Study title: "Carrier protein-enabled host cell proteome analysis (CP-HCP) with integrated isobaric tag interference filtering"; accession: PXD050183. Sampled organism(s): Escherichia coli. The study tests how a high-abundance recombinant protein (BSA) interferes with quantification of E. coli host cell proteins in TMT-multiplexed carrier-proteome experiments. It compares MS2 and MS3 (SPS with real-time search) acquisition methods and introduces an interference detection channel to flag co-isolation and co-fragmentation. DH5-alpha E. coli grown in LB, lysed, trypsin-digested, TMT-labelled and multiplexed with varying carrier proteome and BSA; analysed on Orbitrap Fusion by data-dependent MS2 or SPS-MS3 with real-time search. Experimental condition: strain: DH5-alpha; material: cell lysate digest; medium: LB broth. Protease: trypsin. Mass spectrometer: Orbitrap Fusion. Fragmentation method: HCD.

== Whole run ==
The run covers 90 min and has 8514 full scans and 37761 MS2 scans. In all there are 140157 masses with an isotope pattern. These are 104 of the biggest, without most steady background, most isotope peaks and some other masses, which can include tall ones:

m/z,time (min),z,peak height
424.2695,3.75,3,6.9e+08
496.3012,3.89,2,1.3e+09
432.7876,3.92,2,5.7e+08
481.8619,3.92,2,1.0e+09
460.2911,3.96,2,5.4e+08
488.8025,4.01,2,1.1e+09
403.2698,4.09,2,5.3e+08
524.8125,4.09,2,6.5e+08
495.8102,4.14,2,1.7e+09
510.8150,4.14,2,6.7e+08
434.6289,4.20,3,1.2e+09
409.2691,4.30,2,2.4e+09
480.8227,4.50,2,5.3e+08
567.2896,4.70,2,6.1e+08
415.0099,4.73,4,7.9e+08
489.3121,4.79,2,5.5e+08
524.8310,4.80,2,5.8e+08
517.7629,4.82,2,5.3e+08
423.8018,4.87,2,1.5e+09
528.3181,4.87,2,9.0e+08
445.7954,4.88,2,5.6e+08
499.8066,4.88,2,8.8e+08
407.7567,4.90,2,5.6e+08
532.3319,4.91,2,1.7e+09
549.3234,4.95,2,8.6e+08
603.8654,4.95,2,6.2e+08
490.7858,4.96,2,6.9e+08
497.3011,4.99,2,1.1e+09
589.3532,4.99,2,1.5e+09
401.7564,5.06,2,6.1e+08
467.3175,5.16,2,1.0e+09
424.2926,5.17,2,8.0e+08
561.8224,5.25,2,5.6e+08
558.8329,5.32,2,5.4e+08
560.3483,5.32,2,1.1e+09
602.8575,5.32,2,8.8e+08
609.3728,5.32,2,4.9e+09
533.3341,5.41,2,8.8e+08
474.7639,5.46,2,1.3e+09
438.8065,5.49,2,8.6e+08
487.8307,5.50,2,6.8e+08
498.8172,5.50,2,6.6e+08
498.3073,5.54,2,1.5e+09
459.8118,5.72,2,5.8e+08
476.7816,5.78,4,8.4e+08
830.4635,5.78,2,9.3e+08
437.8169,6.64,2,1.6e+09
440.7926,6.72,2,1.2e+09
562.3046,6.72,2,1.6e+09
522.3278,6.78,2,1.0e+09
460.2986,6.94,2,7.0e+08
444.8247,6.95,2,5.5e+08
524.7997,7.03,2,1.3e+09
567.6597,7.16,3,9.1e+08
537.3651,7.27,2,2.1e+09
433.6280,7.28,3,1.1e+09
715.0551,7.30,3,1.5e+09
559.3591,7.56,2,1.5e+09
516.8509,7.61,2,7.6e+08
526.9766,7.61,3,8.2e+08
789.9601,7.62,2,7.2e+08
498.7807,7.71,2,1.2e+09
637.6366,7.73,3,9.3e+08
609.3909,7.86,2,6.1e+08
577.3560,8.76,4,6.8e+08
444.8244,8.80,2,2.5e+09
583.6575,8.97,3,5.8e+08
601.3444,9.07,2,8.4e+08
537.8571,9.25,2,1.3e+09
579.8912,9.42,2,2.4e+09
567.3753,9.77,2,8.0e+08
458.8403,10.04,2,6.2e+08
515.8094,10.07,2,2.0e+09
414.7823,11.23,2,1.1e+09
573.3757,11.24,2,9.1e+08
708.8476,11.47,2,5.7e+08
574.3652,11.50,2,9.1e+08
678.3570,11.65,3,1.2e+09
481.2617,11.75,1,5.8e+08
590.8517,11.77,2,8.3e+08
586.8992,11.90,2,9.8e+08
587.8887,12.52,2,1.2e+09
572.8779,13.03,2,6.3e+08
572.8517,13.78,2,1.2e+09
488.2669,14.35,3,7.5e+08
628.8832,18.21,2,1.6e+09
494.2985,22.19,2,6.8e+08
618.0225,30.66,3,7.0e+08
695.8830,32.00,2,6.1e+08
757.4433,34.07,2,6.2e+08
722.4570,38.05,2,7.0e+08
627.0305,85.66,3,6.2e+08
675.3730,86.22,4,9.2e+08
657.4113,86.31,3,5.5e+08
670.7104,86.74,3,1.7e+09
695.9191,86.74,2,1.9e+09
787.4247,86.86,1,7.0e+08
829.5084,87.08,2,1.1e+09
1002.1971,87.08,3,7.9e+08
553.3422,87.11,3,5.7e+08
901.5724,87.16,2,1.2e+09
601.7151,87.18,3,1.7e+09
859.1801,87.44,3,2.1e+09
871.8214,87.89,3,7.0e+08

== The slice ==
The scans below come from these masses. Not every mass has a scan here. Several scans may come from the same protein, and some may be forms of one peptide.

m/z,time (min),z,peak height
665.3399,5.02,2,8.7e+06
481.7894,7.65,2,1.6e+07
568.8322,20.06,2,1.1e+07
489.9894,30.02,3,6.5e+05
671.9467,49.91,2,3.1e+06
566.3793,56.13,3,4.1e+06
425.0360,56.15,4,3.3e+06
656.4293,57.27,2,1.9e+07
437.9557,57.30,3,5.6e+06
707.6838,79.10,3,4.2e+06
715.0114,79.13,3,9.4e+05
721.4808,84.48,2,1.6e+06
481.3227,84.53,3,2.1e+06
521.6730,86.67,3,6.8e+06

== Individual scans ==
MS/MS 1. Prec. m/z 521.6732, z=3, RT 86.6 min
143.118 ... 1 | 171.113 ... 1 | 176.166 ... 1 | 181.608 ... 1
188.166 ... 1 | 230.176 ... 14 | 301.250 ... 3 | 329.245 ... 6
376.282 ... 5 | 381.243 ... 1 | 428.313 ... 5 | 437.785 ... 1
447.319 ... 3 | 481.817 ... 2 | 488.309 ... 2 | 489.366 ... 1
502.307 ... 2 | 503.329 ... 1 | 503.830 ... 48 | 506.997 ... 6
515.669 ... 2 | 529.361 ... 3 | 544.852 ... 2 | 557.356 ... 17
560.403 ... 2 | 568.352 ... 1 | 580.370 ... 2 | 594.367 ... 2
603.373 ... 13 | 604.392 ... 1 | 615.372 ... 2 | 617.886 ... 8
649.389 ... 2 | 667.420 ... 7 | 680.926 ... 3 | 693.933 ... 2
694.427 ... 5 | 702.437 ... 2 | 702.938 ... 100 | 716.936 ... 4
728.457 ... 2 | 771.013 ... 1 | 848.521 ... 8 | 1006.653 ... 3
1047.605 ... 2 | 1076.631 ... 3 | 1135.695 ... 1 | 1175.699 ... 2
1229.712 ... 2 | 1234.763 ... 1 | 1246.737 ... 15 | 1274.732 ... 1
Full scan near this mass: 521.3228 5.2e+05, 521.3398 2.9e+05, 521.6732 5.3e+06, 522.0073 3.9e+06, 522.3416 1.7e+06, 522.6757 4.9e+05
Best candidate: not identified

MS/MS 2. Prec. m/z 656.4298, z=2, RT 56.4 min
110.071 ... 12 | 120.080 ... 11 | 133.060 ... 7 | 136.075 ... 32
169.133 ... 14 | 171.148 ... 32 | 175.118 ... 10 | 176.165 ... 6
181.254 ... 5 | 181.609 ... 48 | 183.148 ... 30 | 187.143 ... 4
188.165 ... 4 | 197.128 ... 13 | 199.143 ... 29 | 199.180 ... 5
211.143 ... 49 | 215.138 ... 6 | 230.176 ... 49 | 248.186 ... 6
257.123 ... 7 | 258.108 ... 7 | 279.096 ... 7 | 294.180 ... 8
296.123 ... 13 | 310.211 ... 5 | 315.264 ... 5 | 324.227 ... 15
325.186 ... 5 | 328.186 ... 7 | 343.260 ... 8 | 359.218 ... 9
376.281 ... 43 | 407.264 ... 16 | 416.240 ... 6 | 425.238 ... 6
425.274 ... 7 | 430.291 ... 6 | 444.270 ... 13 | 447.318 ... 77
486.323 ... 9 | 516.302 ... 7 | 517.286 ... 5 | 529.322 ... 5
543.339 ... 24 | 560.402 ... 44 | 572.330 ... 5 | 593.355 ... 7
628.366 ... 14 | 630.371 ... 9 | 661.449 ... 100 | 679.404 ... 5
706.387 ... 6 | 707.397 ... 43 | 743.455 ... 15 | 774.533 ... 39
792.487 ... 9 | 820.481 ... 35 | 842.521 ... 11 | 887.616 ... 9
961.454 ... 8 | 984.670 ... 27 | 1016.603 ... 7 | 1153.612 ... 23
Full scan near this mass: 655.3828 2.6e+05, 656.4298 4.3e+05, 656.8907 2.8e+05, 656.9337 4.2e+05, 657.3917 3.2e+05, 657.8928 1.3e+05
Best candidate: VVEPLITLAK(tmt) [very high]
Protein: Large ribosomal subunit protein bL17 (rplQ, P0AG46)
Assigned peaks: 376.28 = y1; 447.32 = y2; 560.40 = y3; 661.45 = y4; 774.53 = y5; 887.62 = y6; 984.67 = y7; 199.14 = b2; 328.19 = b3; 425.24 = b4; 430.29 = y2-NH3; 171.15 = a2; 324.23 = int PLI

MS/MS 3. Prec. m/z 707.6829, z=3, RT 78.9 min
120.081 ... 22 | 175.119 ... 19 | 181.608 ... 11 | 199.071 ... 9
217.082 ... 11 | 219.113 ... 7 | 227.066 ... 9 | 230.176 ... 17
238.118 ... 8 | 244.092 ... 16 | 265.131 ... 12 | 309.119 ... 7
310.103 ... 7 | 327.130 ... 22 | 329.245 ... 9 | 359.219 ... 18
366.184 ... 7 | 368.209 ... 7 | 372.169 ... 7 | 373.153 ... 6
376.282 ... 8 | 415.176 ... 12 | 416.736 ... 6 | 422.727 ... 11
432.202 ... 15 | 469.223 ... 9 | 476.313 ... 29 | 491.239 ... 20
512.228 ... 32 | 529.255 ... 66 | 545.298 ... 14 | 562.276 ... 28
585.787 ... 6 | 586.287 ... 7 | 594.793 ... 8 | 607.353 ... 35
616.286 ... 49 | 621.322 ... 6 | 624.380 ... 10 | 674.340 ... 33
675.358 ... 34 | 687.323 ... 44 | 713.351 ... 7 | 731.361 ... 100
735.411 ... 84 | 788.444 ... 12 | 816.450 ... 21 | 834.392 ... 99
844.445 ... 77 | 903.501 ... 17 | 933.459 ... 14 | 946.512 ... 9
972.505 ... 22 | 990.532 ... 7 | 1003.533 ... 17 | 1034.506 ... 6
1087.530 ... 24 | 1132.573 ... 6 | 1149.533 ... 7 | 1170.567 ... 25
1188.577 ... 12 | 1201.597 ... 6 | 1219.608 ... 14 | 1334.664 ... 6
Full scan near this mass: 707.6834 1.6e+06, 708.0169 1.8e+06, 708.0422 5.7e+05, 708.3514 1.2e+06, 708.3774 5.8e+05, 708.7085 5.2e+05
Best candidate: (tmt)-EWEGLQDTVFASPPC(cam)R [very high]
Protein: DNA-binding transcriptional regulator BolA (bolA, P0ABE2)
Assigned peaks: 175.12 = y1; 432.20 = y3; 529.26 = y4; 265.13 = y4²⁺; 616.29 = y5; 687.32 = y6; 834.39 = y7; 933.46 = y8; 1034.51 = y9; 1149.53 = y10; 674.34 = b3; 731.36 = b4; 844.45 = b5; 972.51 = b6; 1087.53 = b7; 1188.58 = b8; 415.18 = y3-NH3; 512.23 = y4-NH3; 713.35 = b4-H2O; 1170.57 = b8-H2O; 816.45 = a5; 199.07 = int DT-H2O; 217.08 = int DT; 219.11 = int FA; 244.09 = int QD; 373.15 = int WEG; 120.08 = immonium F
Further peaks fit a co-eluting peptide: (tmt)-VFMQPASEGTGIIAGGAMR/3 at m/z 708.04, with 491.24 = y5; 562.28 = y6; 675.36 = y7; 788.44 = y8; 903.50 = b6; 946.51 = y10; 990.53 = b7; 1003.53 = y11; 1132.57 = y12; 1219.61 = y13; 1334.66 = b11

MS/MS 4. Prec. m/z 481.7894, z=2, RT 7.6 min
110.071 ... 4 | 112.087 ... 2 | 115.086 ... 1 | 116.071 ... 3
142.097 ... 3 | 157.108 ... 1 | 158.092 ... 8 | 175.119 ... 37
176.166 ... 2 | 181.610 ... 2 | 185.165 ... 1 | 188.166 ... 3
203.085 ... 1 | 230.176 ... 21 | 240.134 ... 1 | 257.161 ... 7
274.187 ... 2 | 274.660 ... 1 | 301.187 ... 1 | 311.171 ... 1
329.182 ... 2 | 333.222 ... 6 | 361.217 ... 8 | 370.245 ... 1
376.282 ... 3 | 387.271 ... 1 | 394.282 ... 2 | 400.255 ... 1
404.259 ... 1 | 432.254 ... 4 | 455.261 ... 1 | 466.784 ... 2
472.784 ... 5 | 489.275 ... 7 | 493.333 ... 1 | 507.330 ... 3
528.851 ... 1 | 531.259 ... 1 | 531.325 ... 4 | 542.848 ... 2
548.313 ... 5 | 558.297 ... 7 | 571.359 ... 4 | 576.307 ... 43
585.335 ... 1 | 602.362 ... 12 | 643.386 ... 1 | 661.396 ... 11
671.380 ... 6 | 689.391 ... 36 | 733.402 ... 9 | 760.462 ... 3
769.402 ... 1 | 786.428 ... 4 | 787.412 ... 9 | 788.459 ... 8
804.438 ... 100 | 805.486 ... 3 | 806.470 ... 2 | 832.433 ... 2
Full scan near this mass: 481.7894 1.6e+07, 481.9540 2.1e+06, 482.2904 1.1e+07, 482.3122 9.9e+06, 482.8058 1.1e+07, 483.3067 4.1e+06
Best candidate: (tmt)-MAGSLVR [very high]
Protein: Large ribosomal subunit protein bL17 (rplQ, P0AG46)
Assigned peaks: 175.12 = y1; 274.19 = y2; 387.27 = y3; 531.33 = y5; 602.36 = y6; 361.22 = b1; 432.25 = b2; 489.28 = b3; 576.31 = b4; 689.39 = b5; 788.46 = b6; 157.11 = y1-H2O; 158.09 = y1-NH3; 257.16 = y2-NH3; 370.25 = y3-NH3; 585.34 = y6-NH3; 558.30 = b4-H2O; 671.38 = b5-H2O; 333.22 = a1; 404.26 = a2; 548.31 = a4; 661.40 = a5; 760.46 = a6; 472.78 = prec-H2O²⁺; 329.18 = int AGSL; 112.09 = immonium R-NH3

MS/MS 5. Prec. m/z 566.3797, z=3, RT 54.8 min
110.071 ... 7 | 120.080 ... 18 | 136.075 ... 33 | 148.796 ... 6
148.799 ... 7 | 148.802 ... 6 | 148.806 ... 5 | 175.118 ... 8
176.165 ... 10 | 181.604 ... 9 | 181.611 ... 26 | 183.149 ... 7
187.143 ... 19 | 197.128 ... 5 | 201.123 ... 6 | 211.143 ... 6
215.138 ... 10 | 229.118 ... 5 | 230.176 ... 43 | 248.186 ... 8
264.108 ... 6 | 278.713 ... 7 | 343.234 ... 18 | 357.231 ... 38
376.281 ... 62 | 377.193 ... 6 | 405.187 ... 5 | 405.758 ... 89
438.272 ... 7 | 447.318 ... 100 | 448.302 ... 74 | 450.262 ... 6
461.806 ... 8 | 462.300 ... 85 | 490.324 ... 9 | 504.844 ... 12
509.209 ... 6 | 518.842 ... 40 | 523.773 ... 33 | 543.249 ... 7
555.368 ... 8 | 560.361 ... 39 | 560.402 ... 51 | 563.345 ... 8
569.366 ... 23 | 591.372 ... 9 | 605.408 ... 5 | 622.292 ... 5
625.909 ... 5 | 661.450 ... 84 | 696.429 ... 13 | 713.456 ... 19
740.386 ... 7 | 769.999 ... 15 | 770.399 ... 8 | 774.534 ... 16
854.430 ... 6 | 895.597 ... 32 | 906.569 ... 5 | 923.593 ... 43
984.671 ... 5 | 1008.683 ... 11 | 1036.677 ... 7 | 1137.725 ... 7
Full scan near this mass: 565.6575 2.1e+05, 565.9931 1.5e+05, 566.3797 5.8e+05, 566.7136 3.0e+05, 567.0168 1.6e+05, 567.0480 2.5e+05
Relative to scan 2, the neutral mass is about 385.27 Da heavier. The peaks in common include that scan's y1, y2, y3, y4, y5 and y7. Shifted by that mass: scan 2's b3 to 713.46 (b4 here).
Best candidate: (tmt)-RVVEPLITLAK(tmt) [very high]
Protein: Large ribosomal subunit protein bL17 (rplQ, P0AG46)
Assigned peaks: 376.28 = y1; 447.32 = y2; 560.40 = y3; 661.45 = y4; 774.53 = y5; 984.67 = y7; 713.46 = b4; 357.23 = b4²⁺; 405.76 = b5²⁺; 923.59 = b6; 462.30 = b6²⁺; 1036.68 = b7; 518.84 = b7²⁺; 1137.73 = b8; 569.37 = b8²⁺; 625.91 = b9²⁺; 696.43 = b4-NH3; 906.57 = b6-NH3; 560.36 = b8-H2O²⁺; 895.60 = a6; 1008.68 = a7; 183.15 = int PL-CO; 187.14 = int IT-CO; 197.13 = int IT-H2O; 201.12 = int VE-CO; 211.14 = int PL; 215.14 = int IT; 229.12 = int VE

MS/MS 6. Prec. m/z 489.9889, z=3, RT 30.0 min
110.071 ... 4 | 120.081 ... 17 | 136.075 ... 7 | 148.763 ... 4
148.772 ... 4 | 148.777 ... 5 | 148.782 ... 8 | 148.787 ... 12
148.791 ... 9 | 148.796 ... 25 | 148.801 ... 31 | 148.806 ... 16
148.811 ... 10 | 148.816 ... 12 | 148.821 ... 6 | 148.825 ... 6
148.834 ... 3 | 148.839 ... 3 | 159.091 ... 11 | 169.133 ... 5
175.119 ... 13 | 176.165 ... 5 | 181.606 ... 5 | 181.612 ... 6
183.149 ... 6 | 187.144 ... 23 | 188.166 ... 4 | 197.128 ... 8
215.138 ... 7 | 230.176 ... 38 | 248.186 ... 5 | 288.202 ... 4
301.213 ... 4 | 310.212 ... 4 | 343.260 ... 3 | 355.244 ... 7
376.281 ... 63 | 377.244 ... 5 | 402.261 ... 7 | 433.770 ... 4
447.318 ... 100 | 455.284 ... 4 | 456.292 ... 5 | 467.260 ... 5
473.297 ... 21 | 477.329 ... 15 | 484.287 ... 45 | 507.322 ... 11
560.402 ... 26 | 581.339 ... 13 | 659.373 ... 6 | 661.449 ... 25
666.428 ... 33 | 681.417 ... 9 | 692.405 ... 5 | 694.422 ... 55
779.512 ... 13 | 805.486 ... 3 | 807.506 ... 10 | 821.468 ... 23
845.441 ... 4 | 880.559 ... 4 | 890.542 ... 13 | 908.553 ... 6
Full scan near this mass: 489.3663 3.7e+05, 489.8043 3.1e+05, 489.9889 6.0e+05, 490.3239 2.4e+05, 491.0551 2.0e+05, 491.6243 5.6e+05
Compared with scan 5, this peptide measures about 229.17 Da lighter. Recurring here: that scan's y4. Shifted by that mass: that scan's b4 to 484.29, b6 to 694.42, b7 to 807.51, b8 to 908.55.
Best candidate: RVVEPLITLAK(tmt) [very high]
Protein: Large ribosomal subunit protein bL17 (rplQ, P0AG46)
Assigned peaks: 661.45 = y4; 355.24 = b3; 484.29 = b4; 581.34 = b5; 694.42 = b6; 807.51 = b7; 908.55 = b8; 120.08 = b2-NH3²⁺; 467.26 = b4-NH3; 890.54 = b8-H2O; 456.29 = a4; 666.43 = a6; 779.51 = a7; 880.56 = a8; 187.14 = int IT-CO; 197.13 = int IT-H2O; 215.14 = int IT

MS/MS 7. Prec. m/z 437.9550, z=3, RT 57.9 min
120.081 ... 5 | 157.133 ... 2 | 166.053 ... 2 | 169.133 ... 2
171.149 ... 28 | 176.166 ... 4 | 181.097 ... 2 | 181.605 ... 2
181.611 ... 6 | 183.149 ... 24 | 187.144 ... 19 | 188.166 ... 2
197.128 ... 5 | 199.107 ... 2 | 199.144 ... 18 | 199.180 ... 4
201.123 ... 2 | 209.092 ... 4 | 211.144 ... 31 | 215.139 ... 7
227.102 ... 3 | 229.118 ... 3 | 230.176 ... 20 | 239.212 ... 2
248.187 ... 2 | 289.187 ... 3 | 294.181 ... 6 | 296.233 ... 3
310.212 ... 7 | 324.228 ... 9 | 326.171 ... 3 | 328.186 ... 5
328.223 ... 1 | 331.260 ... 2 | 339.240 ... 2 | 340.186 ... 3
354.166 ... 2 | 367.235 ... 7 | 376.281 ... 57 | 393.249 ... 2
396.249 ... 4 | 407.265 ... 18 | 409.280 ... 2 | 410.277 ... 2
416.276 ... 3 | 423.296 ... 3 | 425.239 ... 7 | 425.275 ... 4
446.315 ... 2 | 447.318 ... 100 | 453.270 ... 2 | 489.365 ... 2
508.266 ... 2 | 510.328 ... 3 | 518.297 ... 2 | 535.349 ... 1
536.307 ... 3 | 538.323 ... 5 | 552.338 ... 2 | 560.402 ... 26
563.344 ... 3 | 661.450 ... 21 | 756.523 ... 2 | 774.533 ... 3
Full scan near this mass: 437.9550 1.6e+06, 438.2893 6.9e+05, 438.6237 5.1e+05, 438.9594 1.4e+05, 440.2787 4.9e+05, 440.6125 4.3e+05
The same neutral mass as scan 2, at another charge, but 2 min later. Shared peaks include that scan's b2, b3, b4, y1, y2, y3, y4 and y5.
Best candidate: VVEPLITLAK(tmt) [very high]
Protein: Large ribosomal subunit protein bL17 (rplQ, P0AG46)
Assigned peaks: 376.28 = y1; 447.32 = y2; 560.40 = y3; 661.45 = y4; 774.53 = y5; 199.14 = b2; 328.19 = b3; 425.24 = b4; 538.32 = b5; 756.52 = y5-H2O; 171.15 = a2; 510.33 = a5; 183.15 = int PL-CO; 187.14 = int IT-CO; 197.13 = int IT-H2O; 199.11 = int EP-CO; 201.12 = int VE-CO; 209.09 = int EP-H2O; 211.14 = int PL; 215.14 = int IT; 227.10 = int EP; 229.12 = int VE; 310.21 = int LIT-H2O; 324.23 = int PLI; 326.17 = int VEP; 328.22 = int LIT; 340.19 = int EPL; 425.28 = int PLIT; 453.27 = int EPLI

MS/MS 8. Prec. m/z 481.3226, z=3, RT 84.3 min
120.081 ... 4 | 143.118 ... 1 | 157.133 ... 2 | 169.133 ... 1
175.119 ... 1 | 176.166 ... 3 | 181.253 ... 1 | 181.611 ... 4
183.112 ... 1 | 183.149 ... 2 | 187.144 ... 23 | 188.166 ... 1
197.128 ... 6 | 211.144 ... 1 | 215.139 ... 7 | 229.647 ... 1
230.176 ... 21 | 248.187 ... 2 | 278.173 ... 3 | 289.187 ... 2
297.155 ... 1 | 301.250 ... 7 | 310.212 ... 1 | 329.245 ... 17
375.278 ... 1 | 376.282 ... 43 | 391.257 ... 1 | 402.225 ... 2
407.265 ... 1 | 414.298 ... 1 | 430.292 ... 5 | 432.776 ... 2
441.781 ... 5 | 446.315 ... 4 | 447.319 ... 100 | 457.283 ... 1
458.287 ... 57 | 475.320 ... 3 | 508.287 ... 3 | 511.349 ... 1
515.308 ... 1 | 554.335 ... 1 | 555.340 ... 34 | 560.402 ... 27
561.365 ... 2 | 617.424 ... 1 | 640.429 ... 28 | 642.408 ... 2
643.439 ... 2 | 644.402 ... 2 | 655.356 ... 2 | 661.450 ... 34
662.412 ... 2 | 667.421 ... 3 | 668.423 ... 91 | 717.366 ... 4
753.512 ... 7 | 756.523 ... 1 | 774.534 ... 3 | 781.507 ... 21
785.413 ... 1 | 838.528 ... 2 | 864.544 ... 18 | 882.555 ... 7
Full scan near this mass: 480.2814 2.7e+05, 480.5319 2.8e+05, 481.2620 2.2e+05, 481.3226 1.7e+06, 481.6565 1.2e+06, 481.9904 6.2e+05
Relative to scan 6, this peptide measures about 26.00 Da lighter. Recurring here: scan 6's y4. Shifted by that mass: that scan's b3 to 329.25 (b1 here), b4 to 458.29 (b2 here), b5 to 555.34 (b3 here), b6 to 668.42 (b4 here), b7 to 781.51 (b5 here).
Best candidate: (tmt)-VEPLITLAK(tmt) [very high]
Protein: Large ribosomal subunit protein bL17 (rplQ, P0AG46)
Assigned peaks: 376.28 = y1; 447.32 = y2; 560.40 = y3; 661.45 = y4; 774.53 = y5; 329.25 = b1; 458.29 = b2; 555.34 = b3; 668.42 = b4; 781.51 = b5; 882.56 = b6; 643.44 = y4-H2O; 756.52 = y5-H2O; 864.54 = b6-H2O; 301.25 = a1; 430.29 = a2; 640.43 = a4; 753.51 = a5; 475.32 = prec-H2O³⁺

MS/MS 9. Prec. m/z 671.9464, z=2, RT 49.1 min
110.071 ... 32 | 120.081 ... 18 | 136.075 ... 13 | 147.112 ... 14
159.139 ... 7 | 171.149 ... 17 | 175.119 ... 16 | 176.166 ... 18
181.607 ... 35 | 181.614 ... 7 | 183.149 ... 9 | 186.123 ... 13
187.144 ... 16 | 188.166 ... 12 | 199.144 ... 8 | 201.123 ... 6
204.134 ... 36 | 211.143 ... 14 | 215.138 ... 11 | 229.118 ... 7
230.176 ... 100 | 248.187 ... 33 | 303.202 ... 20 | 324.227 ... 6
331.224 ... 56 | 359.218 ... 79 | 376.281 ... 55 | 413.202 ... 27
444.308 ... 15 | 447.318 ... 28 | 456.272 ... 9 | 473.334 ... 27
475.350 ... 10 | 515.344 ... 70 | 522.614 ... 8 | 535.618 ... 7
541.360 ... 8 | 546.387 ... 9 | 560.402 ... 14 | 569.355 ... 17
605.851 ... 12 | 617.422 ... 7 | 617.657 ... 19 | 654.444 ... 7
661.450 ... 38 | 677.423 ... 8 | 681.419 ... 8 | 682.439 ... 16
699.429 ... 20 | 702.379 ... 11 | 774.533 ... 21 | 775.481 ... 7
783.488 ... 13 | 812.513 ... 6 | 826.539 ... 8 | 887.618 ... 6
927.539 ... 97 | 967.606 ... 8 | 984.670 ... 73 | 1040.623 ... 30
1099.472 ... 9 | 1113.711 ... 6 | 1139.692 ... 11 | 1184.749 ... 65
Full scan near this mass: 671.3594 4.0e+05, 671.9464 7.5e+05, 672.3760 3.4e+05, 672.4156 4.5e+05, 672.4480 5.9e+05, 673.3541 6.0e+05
Compared with scan 2, the neutral mass is about 31.03 Da heavier. Recurring here: that scan's y1, y2, y3, y4, y5, y6 and y7. Shifted by that mass: that scan's b3 to 359.22 (b1 here), b4 to 456.27 (b2 here).
Best candidate: (tmt)-EPLITLAK(tmt) [very high]
Protein: Large ribosomal subunit protein bL17 (rplQ, P0AG46)
Assigned peaks: 376.28 = y1; 447.32 = y2; 560.40 = y3; 661.45 = y4; 331.22 = y4²⁺; 774.53 = y5; 887.62 = y6; 444.31 = y6²⁺; 984.67 = y7; 359.22 = b1; 456.27 = b2; 569.36 = b3; 682.44 = b4; 783.49 = b5; 967.61 = b7; 541.36 = a3; 654.44 = a4

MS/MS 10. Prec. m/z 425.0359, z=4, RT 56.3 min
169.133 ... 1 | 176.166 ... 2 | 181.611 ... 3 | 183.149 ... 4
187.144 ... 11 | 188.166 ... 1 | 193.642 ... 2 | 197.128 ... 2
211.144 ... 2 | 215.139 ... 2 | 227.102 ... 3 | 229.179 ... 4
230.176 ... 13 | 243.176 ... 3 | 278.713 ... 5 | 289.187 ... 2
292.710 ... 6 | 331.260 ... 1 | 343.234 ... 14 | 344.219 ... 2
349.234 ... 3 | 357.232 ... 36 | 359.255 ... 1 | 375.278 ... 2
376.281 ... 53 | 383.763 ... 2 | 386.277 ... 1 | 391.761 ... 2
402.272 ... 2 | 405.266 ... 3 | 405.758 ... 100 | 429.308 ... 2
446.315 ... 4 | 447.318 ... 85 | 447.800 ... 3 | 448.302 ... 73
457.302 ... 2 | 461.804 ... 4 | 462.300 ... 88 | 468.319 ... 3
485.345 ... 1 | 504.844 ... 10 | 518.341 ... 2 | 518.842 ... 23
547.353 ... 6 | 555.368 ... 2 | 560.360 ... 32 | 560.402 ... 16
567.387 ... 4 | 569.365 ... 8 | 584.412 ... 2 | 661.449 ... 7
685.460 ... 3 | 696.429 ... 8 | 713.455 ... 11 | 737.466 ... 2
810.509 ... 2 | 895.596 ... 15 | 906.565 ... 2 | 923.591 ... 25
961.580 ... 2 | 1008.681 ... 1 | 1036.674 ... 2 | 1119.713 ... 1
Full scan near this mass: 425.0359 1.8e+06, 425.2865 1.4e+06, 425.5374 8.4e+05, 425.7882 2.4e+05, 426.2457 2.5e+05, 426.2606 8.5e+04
The same neutral mass as scan 5, in a different charge state, but 2 min later. Recurring here: scan 5's b6²⁺, b7, b7²⁺, b8²⁺, y1, y2, y3 and y4.
Best candidate: (tmt)-RVVEPLITLAK(tmt) [very high]
Protein: Large ribosomal subunit protein bL17 (rplQ, P0AG46)
Assigned peaks: 376.28 = y1; 447.32 = y2; 560.40 = y3; 661.45 = y4; 386.28 = b1; 193.64 = b1²⁺; 485.35 = b2; 243.18 = b2²⁺; 584.41 = b3; 292.71 = b3²⁺; 713.46 = b4; 357.23 = b4²⁺; 810.51 = b5; 405.76 = b5²⁺; 923.59 = b6; 462.30 = b6²⁺; 1036.67 = b7; 518.84 = b7²⁺; 569.37 = b8²⁺; 359.26 = y1-NH3; 429.31 = y2-H2O; 468.32 = b2-NH3; 567.39 = b3-NH3; 696.43 = b4-NH3; 906.57 = b6-NH3; 1119.71 = b8-H2O; 560.36 = b8-H2O²⁺; 685.46 = a4; 895.60 = a6; 1008.68 = a7; 183.15 = int PL-CO; 187.14 = int IT-CO; 197.13 = int IT-H2O; 211.14 = int PL; 215.14 = int IT; 227.10 = int EP

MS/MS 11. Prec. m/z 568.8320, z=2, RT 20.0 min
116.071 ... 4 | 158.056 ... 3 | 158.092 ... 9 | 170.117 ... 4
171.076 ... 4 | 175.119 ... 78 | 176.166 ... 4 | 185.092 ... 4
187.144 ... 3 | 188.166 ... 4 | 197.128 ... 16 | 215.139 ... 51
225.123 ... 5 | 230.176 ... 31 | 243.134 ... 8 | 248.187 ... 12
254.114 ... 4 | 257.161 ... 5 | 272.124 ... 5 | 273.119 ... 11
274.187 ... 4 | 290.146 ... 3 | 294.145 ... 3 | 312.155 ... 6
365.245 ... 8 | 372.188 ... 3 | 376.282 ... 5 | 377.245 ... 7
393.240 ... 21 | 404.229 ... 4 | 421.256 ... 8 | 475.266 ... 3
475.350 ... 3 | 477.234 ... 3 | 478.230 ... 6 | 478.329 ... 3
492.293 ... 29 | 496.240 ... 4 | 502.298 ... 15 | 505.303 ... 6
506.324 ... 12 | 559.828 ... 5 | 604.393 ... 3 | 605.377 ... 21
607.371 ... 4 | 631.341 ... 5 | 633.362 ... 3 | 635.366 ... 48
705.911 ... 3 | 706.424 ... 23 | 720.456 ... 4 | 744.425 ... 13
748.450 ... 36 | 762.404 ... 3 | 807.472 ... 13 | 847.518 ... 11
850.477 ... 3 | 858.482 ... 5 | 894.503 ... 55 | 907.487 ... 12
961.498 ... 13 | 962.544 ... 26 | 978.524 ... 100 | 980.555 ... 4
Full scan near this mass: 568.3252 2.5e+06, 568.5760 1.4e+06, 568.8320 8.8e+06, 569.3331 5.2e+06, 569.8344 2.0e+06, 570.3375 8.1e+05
Best candidate: (tmt)-YIELVDR [very high]
Protein: Large ribosomal subunit protein bL17 (rplQ, P0AG46)
Assigned peaks: 175.12 = y1; 290.15 = y2; 502.30 = y4; 631.34 = y5; 744.43 = y6; 393.24 = b1; 506.32 = b2; 635.37 = b3; 748.45 = b4; 847.52 = b5; 962.54 = b6; 158.09 = y1-NH3; 273.12 = y2-NH3; 372.19 = y3-NH3; 365.25 = a1; 478.33 = a2; 607.37 = a3; 720.46 = a4; 559.83 = prec-H2O²⁺

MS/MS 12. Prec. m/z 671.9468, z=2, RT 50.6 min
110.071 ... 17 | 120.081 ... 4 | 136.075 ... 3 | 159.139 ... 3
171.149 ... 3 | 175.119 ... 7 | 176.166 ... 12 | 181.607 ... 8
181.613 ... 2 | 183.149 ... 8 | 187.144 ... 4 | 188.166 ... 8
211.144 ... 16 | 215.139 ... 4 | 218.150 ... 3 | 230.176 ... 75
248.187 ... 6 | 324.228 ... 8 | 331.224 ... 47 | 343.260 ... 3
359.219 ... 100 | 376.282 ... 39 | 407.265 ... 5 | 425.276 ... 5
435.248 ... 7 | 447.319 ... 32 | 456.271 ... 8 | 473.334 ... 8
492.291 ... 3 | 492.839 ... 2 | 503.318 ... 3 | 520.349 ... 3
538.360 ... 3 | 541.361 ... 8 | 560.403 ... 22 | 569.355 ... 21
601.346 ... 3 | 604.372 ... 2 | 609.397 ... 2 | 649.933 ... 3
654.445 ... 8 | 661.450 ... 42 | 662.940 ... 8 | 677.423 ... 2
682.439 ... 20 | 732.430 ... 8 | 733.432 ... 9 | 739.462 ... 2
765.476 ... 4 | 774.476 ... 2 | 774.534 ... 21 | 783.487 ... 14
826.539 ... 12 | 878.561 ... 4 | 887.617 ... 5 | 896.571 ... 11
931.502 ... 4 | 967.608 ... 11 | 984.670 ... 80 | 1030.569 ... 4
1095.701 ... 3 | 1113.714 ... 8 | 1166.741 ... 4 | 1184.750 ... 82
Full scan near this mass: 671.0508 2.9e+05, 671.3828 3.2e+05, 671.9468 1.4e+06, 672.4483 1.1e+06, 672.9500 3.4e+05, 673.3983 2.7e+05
Same precursor as scan 9, but 2 min later. Recurring here: that scan's y1, y2, y3, y4, y4²⁺, y5, y6 and y7.
Best candidate: (tmt)-EPLITLAK(tmt) [very high]
Protein: Large ribosomal subunit protein bL17 (rplQ, P0AG46)
Assigned peaks: 376.28 = y1; 447.32 = y2; 560.40 = y3; 661.45 = y4; 331.22 = y4²⁺; 774.53 = y5; 887.62 = y6; 984.67 = y7; 492.84 = y7²⁺; 359.22 = b1; 456.27 = b2; 569.36 = b3; 682.44 = b4; 783.49 = b5; 896.57 = b6; 967.61 = b7; 765.48 = b5-H2O; 878.56 = b6-H2O; 541.36 = a3; 654.45 = a4; 662.94 = prec-H2O²⁺; 183.15 = int PL-CO; 187.14 = int IT-CO; 211.14 = int PL; 215.14 = int IT; 324.23 = int PLI; 425.28 = int PLIT

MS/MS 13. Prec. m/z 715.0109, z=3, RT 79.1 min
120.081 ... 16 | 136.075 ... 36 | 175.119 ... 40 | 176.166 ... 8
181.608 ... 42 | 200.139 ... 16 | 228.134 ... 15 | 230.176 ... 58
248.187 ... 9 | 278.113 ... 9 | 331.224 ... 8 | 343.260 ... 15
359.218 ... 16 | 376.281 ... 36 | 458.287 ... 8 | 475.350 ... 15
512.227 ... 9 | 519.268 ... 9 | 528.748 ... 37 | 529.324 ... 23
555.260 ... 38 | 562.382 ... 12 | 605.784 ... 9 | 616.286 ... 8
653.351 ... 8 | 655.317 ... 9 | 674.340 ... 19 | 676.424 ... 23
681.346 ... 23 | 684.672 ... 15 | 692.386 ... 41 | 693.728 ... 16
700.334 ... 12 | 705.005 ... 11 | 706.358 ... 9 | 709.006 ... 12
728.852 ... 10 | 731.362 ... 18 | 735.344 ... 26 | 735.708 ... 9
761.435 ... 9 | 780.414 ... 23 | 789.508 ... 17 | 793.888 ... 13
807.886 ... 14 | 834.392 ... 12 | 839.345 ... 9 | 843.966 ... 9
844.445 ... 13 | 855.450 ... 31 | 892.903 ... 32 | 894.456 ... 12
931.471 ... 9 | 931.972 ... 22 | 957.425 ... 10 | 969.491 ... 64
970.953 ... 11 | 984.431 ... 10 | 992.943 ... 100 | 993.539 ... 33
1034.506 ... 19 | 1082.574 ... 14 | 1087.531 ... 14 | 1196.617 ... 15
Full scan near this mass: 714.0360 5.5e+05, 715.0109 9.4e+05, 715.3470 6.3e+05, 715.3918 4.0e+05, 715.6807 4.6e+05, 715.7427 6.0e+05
Relative to scan 3, this peptide measures about 21.98 Da heavier. Shared peaks include that scan's b3, b4, b5, y1, y5, y7 and y9.
Best candidate: (tmt)-EWEGLQDTVFASPPC(cam)R with a sodium ion in place of a proton (+21.982 Da); the site is not settled [high]
Protein: DNA-binding transcriptional regulator BolA (bolA, P0ABE2)
Assigned peaks: 175.12 = y1; 616.29 = y5; 834.39 = y7; 1034.51 = y9; 735.34 = y13²⁺; 892.90 = y15²⁺; 674.34 = b3; 731.36 = b4; 844.45 = b5; 512.23 = y4-NH3; 709.01 = prec-H2O³⁺; 120.08 = immonium F

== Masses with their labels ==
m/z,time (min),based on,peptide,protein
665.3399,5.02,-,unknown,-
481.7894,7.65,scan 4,(tmt)-MAGSLVR,rplQ
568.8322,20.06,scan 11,(tmt)-YIELVDR,rplQ
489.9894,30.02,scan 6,RVVEPLITLAK(tmt),rplQ
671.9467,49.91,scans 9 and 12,(tmt)-EPLITLAK(tmt),rplQ
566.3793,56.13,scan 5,(tmt)-RVVEPLITLAK(tmt),rplQ
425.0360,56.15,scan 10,(tmt)-RVVEPLITLAK(tmt),rplQ
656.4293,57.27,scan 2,VVEPLITLAK(tmt),rplQ
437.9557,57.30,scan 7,VVEPLITLAK(tmt),rplQ
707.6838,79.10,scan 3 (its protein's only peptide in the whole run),(tmt)-EWEGLQDTVFASPPC(cam)R,bolA (rests on one peptide)
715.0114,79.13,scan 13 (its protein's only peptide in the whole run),"(tmt)-EWEGLQDTVFASPPC(cam)R, carrying a sodium ion in place of a proton (+21.982 Da) at an undetermined site",bolA (rests on one peptide)
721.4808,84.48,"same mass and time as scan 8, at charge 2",(tmt)-VEPLITLAK(tmt),rplQ
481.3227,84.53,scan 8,(tmt)-VEPLITLAK(tmt),rplQ
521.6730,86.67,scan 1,unknown,-

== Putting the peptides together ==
- Scans 2, 4, 5, 6, 7, 8, 9, 10, 11 and 12: 6 peptides of Large ribosomal subunit protein bL17 (rplQ, P0AG46). These scans cover residues 24-30, 46-56 and 112-118 of its 127 residues.